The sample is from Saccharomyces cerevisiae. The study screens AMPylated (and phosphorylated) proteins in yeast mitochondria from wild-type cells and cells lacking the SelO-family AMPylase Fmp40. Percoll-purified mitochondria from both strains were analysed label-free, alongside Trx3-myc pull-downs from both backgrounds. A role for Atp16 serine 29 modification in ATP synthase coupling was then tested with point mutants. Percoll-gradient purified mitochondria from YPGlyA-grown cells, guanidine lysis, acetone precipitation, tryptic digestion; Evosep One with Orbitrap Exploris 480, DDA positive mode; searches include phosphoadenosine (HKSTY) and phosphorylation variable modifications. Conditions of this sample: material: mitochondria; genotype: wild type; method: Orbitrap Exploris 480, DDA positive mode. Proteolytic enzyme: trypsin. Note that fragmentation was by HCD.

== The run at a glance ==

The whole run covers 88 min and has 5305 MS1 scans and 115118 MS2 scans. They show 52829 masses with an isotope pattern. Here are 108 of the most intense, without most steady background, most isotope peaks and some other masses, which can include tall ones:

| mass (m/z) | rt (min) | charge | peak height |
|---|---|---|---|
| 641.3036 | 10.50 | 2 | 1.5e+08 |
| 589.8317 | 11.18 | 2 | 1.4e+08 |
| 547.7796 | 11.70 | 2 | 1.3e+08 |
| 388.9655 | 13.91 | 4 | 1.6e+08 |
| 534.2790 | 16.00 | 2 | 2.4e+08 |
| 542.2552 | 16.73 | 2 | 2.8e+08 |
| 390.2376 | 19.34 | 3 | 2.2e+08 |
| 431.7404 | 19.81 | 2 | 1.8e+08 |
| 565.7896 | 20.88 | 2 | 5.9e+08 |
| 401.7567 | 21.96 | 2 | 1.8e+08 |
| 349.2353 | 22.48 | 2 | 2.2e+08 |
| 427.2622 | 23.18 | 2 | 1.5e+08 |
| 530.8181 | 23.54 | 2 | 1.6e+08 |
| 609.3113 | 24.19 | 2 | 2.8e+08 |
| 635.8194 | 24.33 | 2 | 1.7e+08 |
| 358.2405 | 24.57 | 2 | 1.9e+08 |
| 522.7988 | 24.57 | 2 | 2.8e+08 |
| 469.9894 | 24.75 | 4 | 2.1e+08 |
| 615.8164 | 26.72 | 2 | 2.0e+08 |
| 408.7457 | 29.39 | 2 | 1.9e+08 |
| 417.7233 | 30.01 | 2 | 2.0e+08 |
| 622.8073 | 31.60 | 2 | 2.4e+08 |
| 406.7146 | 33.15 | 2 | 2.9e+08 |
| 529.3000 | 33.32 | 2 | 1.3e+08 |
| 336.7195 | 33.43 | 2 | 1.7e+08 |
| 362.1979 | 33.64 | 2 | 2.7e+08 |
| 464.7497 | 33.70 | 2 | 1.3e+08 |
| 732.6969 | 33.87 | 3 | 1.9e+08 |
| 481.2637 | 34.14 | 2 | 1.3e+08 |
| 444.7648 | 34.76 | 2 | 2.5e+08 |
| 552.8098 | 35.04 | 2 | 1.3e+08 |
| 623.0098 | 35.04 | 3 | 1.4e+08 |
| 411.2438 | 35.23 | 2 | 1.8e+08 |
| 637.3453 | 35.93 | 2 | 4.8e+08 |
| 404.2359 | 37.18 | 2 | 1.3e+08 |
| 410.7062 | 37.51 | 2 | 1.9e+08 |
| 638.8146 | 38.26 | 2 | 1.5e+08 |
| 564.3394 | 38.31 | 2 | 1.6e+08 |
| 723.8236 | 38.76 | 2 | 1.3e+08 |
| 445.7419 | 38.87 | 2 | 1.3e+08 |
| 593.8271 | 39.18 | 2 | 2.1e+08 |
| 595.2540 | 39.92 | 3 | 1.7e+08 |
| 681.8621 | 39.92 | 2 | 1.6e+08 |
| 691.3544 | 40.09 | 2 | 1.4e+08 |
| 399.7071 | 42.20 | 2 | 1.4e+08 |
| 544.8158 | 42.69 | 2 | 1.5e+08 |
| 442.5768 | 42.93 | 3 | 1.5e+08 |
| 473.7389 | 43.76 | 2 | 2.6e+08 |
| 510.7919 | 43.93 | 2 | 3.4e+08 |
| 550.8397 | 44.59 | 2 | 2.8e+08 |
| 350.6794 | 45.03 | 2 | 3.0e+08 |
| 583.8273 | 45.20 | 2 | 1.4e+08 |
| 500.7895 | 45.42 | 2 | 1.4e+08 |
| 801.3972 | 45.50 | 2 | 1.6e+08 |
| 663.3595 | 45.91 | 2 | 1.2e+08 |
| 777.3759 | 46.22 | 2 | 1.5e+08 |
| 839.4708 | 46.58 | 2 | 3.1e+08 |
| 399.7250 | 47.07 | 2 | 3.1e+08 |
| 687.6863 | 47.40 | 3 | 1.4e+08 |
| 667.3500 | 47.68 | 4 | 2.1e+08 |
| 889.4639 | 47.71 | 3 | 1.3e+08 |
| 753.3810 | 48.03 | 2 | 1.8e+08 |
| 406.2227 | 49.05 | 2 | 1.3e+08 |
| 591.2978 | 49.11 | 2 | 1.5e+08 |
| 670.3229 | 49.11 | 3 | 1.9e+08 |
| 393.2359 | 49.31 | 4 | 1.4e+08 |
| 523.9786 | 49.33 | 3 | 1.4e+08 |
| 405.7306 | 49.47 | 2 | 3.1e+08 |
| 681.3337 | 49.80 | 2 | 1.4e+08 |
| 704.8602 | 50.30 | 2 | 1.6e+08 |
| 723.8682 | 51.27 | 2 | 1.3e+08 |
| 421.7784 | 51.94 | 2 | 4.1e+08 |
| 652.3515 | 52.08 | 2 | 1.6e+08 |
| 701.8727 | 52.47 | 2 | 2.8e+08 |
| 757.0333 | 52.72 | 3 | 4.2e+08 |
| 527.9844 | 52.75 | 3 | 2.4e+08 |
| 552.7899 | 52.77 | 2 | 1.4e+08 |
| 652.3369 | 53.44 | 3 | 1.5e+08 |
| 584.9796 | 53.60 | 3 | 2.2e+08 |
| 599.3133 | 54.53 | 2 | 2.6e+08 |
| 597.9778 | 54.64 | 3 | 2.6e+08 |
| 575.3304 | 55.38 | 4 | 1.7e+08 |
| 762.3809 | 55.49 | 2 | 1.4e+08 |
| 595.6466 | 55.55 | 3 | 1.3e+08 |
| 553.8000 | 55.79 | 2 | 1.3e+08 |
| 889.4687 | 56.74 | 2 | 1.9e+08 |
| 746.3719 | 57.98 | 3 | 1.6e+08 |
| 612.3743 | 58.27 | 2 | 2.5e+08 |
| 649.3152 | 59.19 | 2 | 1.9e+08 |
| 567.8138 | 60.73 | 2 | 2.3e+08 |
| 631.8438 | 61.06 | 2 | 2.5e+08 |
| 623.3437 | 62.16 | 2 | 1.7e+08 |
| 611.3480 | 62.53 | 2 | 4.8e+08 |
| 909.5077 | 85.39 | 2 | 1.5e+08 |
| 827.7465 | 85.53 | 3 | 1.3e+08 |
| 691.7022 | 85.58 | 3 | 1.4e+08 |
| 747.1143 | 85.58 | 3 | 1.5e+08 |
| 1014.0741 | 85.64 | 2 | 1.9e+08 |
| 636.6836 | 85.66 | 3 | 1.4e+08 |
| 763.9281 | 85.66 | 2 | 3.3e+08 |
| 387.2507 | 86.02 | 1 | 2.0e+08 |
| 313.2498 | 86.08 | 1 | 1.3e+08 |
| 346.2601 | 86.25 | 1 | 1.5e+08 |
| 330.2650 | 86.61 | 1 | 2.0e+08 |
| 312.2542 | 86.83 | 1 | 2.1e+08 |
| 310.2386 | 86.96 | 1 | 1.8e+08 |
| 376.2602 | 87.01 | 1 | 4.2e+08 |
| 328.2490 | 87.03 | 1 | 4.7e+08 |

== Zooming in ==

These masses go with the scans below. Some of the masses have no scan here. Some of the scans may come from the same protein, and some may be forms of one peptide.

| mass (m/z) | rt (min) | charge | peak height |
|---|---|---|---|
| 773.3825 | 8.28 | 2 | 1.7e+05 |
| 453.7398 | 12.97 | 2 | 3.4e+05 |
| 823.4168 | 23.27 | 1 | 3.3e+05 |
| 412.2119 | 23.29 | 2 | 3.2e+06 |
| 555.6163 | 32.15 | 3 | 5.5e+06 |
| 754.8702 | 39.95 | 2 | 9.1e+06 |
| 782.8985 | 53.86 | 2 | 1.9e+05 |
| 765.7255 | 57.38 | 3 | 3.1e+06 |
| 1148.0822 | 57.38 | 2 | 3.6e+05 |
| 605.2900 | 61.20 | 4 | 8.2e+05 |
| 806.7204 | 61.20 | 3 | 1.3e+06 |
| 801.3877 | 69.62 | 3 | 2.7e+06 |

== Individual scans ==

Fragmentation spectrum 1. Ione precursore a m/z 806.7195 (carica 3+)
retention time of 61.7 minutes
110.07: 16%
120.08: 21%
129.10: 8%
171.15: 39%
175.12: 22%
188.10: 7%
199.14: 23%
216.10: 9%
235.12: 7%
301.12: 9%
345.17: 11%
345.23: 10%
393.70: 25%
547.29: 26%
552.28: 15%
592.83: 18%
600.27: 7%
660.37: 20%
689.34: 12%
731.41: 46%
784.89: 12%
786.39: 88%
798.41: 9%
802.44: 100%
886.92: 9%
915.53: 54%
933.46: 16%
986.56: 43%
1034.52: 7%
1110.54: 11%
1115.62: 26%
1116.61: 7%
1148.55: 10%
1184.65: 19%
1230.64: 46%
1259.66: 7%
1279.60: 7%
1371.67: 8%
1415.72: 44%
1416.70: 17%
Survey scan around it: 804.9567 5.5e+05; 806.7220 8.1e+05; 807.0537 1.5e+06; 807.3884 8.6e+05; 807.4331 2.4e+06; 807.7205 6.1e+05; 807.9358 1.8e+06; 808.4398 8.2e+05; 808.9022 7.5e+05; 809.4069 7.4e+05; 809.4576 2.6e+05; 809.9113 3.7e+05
Putative peptide: NTM(+15.99)GLIHNLEMNTFPHFTER
Posterior probability: 95%
From: MICOS subunit MIC26 (MIC26, P50087)
Peak labels:
110.07: 16% imm H
120.08: 21% imm F
129.10: 8% ?
171.15: 39% ?
175.12: 22% y1
188.10: 7% a2
199.14: 23% ?
216.10: 9% b2
235.12: 7% ?
301.12: 9% ?
345.17: 11% y5++
345.23: 10% ?
393.70: 25% y6++
547.29: 26% ?
552.28: 15% y4
592.83: 18% ?
600.27: 7% ?
660.37: 20% ?
689.34: 12% y5
731.41: 46% ?
784.89: 12% ?
786.39: 88% y6
798.41: 9% ?
802.44: 100% ?
886.92: 9% y14++
915.53: 54% ?
933.46: 16% y7
986.56: 43% ?
1034.52: 7% y8
1110.54: 11% ?
1115.62: 26% ?
1116.61: 7% ?
1148.55: 10% y9
1184.65: 19% ?
1230.64: 46% ?
1259.66: 7% ?
1279.60: 7% y10
1371.67: 8% ?
1415.72: 44% ?
1416.70: 17% ?

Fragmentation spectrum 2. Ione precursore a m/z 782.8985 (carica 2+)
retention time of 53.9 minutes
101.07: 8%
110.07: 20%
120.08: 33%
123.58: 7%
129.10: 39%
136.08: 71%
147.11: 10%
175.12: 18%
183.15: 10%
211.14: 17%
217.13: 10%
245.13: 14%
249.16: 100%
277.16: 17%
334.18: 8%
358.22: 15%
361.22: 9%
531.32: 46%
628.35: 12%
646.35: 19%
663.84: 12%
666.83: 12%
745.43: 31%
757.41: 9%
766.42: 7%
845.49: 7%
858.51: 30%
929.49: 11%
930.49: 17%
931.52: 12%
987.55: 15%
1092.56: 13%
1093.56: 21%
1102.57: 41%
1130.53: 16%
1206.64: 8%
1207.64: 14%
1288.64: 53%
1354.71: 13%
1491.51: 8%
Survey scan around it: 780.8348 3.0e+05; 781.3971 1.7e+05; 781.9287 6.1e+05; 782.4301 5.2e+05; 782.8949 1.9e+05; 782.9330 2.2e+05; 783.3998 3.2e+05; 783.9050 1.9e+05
Putative peptide: YIGEN(+0.98)ELVDGISVR
Posterior probability: 99%
From: MICOS subunit MIC26 (MIC26, P50087)
Peak labels:
101.07: 8% ?
110.07: 20% ?
120.08: 33% ?
123.58: 7% ?
129.10: 39% ?
136.08: 71% imm Y
147.11: 10% ?
175.12: 18% y1
183.15: 10% ?
211.14: 17% ?
217.13: 10% ?
245.13: 14% ?
249.16: 100% a2
277.16: 17% b2
334.18: 8% b3
358.22: 15% ?
361.22: 9% y3
531.32: 46% y5
628.35: 12% y6-H2O
646.35: 19% y6
663.84: 12% ?
666.83: 12% ?
745.43: 31% y7
757.41: 9% ?
766.42: 7% ?
845.49: 7% ?
858.51: 30% y8
929.49: 11% ?
930.49: 17% ?
931.52: 12% ?
987.55: 15% y9
1092.56: 13% ?
1093.56: 21% ?
1102.57: 41% y10
1130.53: 16% ?
1206.64: 8% ?
1207.64: 14% ?
1288.64: 53% y12
1354.71: 13% ?
1491.51: 8% ?

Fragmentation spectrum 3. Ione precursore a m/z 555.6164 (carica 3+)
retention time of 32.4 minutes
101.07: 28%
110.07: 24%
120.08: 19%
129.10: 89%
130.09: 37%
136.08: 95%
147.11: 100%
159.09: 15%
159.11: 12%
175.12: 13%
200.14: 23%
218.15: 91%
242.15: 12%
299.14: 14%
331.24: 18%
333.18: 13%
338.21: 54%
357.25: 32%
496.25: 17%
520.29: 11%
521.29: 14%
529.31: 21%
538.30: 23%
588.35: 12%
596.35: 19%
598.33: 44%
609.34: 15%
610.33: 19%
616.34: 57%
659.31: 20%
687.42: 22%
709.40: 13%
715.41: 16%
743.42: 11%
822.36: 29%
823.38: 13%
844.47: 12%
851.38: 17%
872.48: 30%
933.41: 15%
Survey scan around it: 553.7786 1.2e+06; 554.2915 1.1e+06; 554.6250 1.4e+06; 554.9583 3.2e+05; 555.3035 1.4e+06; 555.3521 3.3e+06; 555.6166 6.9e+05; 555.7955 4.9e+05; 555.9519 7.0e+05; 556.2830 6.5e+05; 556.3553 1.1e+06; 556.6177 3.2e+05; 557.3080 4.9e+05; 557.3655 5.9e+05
Putative peptide: RLSTASVQYYYDAK
Posterior probability: 99%
From: MICOS subunit MIC26 (MIC26, P50087)
Peak labels:
101.07: 28% imm Q
110.07: 24% ?
120.08: 19% ?
129.10: 89% y1-H2O
130.09: 37% y1-NH3
136.08: 95% imm Y
147.11: 100% y1
159.09: 15% ?
159.11: 12% ?
175.12: 13% ?
200.14: 23% y2-H2O
218.15: 91% y2
242.15: 12% ?
299.14: 14% ?
331.24: 18% ?
333.18: 13% y3
338.21: 54% ?
357.25: 32% ?
496.25: 17% y4
520.29: 11% ?
521.29: 14% ?
529.31: 21% b5
538.30: 23% ?
588.35: 12% a6
596.35: 19% ?
598.33: 44% b6-H2O
609.34: 15% ?
610.33: 19% ?
616.34: 57% b6
659.31: 20% y5
687.42: 22% a7
709.40: 13% ?
715.41: 16% b7
743.42: 11% ?
822.36: 29% y6
823.38: 13% ?
844.47: 12% ?
851.38: 17% ?
872.48: 30% ?
933.41: 15% y7-NH3

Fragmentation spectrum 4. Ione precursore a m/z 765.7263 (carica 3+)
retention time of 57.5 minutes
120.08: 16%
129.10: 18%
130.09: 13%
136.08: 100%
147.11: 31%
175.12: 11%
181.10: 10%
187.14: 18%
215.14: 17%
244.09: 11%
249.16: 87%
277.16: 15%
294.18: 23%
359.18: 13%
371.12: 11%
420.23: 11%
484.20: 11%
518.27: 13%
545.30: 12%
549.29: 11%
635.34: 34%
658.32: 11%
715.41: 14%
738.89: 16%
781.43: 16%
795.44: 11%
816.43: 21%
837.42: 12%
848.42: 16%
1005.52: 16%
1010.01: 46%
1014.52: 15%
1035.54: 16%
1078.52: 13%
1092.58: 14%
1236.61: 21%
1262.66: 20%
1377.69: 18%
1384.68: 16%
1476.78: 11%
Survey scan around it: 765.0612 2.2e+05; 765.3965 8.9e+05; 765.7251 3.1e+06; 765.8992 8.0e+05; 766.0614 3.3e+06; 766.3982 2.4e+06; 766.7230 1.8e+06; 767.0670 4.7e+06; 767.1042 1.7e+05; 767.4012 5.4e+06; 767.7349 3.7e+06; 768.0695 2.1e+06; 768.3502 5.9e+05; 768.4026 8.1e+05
Putative peptide: YIGENELVDGISVRDPDYLK
Posterior probability: 90%
From: MICOS subunit MIC26 (MIC26, P50087)
Peak labels:
120.08: 16% ?
129.10: 18% y1-H2O
130.09: 13% y1-NH3
136.08: 100% imm Y
147.11: 31% y1
175.12: 11% ?
181.10: 10% ?
187.14: 18% ?
215.14: 17% ?
244.09: 11% EN internal
249.16: 87% a2
277.16: 15% b2
294.18: 23% ?
359.18: 13% ?
371.12: 11% ?
420.23: 11% ?
484.20: 11% ?
518.27: 13% ?
545.30: 12% ?
549.29: 11% ?
635.34: 34% y5
658.32: 11% ?
715.41: 14% ?
738.89: 16% y13++
781.43: 16% ?
795.44: 11% y14++
816.43: 21% ?
837.42: 12% ?
848.42: 16% ?
1005.52: 16% y8
1010.01: 46% y18++
1014.52: 15% ?
1035.54: 16% ?
1078.52: 13% ?
1092.58: 14% y9
1236.61: 21% ?
1262.66: 20% y11
1377.69: 18% y12
1384.68: 16% ?
1476.78: 11% y13

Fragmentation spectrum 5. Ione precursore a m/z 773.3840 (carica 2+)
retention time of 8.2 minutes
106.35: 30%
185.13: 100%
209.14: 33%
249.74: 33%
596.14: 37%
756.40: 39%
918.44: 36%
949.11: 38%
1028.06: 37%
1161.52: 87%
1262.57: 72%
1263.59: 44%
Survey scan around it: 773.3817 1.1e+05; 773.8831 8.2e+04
Putative peptide: IAVTGGENNENTQAK
Posterior probability: 90%
From: Increased sodium tolerance protein 2 (IST2, P38250)
Peak labels:
106.35: 30% ?
185.13: 100% b2
209.14: 33% ?
249.74: 33% ?
596.14: 37% ?
756.40: 39% ?
918.44: 36% y8
949.11: 38% ?
1028.06: 37% ?
1161.52: 87% y11
1262.57: 72% y12
1263.59: 44% ?

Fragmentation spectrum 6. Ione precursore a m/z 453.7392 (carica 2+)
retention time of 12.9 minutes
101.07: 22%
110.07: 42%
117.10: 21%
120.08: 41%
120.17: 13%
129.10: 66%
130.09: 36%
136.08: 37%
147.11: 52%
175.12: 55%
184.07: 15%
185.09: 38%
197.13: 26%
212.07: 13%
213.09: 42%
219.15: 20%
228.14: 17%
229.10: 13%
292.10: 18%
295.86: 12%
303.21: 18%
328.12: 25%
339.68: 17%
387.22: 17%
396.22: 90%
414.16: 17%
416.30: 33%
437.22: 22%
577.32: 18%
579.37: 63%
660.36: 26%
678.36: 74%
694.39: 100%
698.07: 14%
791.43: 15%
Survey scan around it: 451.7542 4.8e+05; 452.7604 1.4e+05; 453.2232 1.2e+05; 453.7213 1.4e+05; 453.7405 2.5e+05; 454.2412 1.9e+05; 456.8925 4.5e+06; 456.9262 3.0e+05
Putative peptide: DPDYLKR
Posterior probability: 99%
From: MICOS subunit MIC26 (MIC26, P50087)
Peak labels:
101.07: 22% ?
110.07: 42% ?
117.10: 21% ?
120.08: 41% ?
120.17: 13% ?
129.10: 66% ?
130.09: 36% ?
136.08: 37% imm Y
147.11: 52% ?
175.12: 55% y1
184.07: 15% ?
185.09: 38% a2
197.13: 26% ?
212.07: 13% ?
213.09: 42% b2
219.15: 20% ?
228.14: 17% ?
229.10: 13% ?
292.10: 18% ?
295.86: 12% ?
303.21: 18% y2
328.12: 25% b3
339.68: 17% ?
387.22: 17% y6-H2O++
396.22: 90% y6++
414.16: 17% ?
416.30: 33% y3
437.22: 22% ?
577.32: 18% ?
579.37: 63% y4
660.36: 26% ?
678.36: 74% ?
694.39: 100% y5
698.07: 14% ?
791.43: 15% y6

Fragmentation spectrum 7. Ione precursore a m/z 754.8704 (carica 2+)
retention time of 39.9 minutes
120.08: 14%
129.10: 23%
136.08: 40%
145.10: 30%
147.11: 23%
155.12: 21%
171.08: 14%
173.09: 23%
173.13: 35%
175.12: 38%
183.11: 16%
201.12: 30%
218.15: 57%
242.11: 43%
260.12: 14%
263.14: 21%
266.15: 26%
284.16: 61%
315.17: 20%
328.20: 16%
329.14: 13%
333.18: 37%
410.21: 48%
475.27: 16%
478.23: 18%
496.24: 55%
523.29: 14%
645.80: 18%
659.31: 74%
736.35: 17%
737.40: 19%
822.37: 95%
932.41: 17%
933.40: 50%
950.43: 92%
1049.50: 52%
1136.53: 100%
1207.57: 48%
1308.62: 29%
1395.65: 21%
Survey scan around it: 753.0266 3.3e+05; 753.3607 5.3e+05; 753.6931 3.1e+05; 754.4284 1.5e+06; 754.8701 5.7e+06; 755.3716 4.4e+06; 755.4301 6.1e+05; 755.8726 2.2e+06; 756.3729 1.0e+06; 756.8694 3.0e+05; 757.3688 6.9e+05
Relative to scan 3, this peptide measures about 156.10 Da lighter. The peaks in common include that scan's y1, y2, y3, y4, y5 and y6.
Putative peptide: LSTASVQYYYDAK
Posterior probability: 99%
From: MICOS subunit MIC26 (MIC26, P50087)
Peak labels:
120.08: 14% ?
129.10: 23% y1-H2O
136.08: 40% imm Y
145.10: 30% TA-CO internal
147.11: 23% y1
155.12: 21% ?
171.08: 14% ?
173.09: 23% TA internal
173.13: 35% a2
175.12: 38% ?
183.11: 16% b2-H2O
201.12: 30% b2
218.15: 57% y2
242.11: 43% STA-H2O internal
260.12: 14% STA internal
263.14: 21% ?
266.15: 26% ?
284.16: 61% b3-H2O
315.17: 20% y3-H2O
328.20: 16% ?
329.14: 13% ?
333.18: 37% y3
410.21: 48% ?
475.27: 16% ?
478.23: 18% y4-H2O
496.24: 55% y4
523.29: 14% ?
645.80: 18% y11-H2O++
659.31: 74% y5
736.35: 17% ?
737.40: 19% ?
822.37: 95% y6
932.41: 17% y7-H2O
933.40: 50% y7-NH3
950.43: 92% y7
1049.50: 52% y8
1136.53: 100% y9
1207.57: 48% y10
1308.62: 29% y11
1395.65: 21% y12

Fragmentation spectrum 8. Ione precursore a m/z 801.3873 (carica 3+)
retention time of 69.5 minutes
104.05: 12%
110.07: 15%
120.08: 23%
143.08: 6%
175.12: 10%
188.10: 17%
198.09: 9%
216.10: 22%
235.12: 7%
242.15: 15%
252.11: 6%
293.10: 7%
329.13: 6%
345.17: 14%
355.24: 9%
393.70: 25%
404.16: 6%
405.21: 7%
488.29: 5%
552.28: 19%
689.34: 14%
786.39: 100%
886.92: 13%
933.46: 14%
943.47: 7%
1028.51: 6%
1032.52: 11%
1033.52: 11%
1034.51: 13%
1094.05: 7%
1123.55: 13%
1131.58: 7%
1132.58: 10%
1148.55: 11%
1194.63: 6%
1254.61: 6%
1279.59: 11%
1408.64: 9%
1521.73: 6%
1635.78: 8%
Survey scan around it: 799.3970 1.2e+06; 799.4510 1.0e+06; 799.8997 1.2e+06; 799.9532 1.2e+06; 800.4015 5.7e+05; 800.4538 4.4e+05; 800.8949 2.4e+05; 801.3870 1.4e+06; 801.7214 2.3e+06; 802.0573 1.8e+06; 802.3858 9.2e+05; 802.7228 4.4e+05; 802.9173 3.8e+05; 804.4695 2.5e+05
Compared with scan 1, the neutral mass is about 16.00 Da lighter. Shared peaks include that scan's y5++, y6, y6++, y7, y8, y9, y10 and y14++.
Putative peptide: NTMGLIHNLEMNTFPHFTER
Posterior probability: 99%
From: MICOS subunit MIC26 (MIC26, P50087)
Peak labels:
104.05: 12% imm M
110.07: 15% imm H
120.08: 23% imm F
143.08: 6% ?
175.12: 10% y1
188.10: 17% a2
198.09: 9% b2-H2O
216.10: 22% b2
235.12: 7% PH internal
242.15: 15% ?
252.11: 6% HN internal
293.10: 7% ?
329.13: 6% b3-H2O
345.17: 14% y5++
355.24: 9% ?
393.70: 25% y6++
404.16: 6% b4
405.21: 7% y3
488.29: 5% ?
552.28: 19% y4
689.34: 14% y5
786.39: 100% y6
886.92: 13% y14++
933.46: 14% y7
943.47: 7% y15++
1028.51: 6% y17++
1032.52: 11% ?
1033.52: 11% ?
1034.51: 13% y8
1094.05: 7% ?
1123.55: 13% b10
1131.58: 7% ?
1132.58: 10% ?
1148.55: 11% y9
1194.63: 6% ?
1254.61: 6% b11
1279.59: 11% y10
1408.64: 9% y11
1521.73: 6% y12
1635.78: 8% y13

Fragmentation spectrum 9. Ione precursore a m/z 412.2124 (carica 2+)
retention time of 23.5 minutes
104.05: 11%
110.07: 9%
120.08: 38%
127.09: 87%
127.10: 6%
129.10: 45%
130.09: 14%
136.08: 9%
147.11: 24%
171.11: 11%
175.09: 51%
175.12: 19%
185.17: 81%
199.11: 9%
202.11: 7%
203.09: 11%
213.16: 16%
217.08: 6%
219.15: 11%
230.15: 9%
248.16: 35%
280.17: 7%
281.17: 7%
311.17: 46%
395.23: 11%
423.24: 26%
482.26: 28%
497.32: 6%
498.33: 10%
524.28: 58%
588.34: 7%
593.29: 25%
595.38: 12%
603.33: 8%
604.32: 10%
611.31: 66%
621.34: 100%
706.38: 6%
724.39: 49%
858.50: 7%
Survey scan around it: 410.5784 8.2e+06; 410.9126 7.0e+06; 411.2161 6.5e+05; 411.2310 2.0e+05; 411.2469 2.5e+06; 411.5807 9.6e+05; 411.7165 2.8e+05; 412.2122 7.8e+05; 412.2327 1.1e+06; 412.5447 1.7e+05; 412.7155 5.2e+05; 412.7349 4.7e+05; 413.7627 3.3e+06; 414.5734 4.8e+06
Putative peptide: AMPTTFR
Posterior probability: 95%
From: MICOS subunit MIC26 (MIC26, P50087)
Peak labels:
104.05: 11% imm M
110.07: 9% ?
120.08: 38% imm F
127.09: 87% ?
127.10: 6% ?
129.10: 45% ?
130.09: 14% ?
136.08: 9% ?
147.11: 24% ?
171.11: 11% ?
175.09: 51% a2
175.12: 19% y1
185.17: 81% ?
199.11: 9% ?
202.11: 7% ?
203.09: 11% b2
213.16: 16% ?
217.08: 6% ?
219.15: 11% ?
230.15: 9% ?
248.16: 35% ?
280.17: 7% ?
281.17: 7% ?
311.17: 46% y5++
395.23: 11% ?
423.24: 26% y3
482.26: 28% ?
497.32: 6% ?
498.33: 10% ?
524.28: 58% y4
588.34: 7% ?
593.29: 25% ?
595.38: 12% ?
603.33: 8% y5-H2O
604.32: 10% y5-NH3
611.31: 66% ?
621.34: 100% y5
706.38: 6% ?
724.39: 49% ?
858.50: 7% ?

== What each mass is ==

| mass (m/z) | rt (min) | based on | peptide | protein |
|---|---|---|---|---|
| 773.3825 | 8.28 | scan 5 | IAVTGGENNENTQAK | IST2 |
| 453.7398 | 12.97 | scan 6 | DPDYLKR | MIC26 |
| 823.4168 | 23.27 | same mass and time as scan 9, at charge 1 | AMPTTFR | MIC26 |
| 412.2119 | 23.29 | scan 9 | AMPTTFR | MIC26 |
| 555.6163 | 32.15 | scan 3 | RLSTASVQYYYDAK | MIC26 |
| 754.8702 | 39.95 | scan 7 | LSTASVQYYYDAK | MIC26 |
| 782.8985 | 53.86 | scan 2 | YIGEN(+0.98)ELVDGISVR | MIC26 |
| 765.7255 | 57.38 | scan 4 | YIGENELVDGISVRDPDYLK | MIC26 |
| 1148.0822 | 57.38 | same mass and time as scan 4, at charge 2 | YIGENELVDGISVRDPDYLK | MIC26 |
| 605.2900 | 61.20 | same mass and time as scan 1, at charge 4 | NTM(+15.99)GLIHNLEMNTFPHFTER | MIC26 |
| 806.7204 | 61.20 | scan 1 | NTM(+15.99)GLIHNLEMNTFPHFTER | MIC26 |
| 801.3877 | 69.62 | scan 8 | NTMGLIHNLEMNTFPHFTER | MIC26 |

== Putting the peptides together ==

- Scans 1, 2, 3, 4, 6, 7, 8 and 9: 7 peptides of MICOS subunit MIC26 (MIC26, P50087). These scans cover residues 51-71, 161-187 and 197-210 of its 233 residues.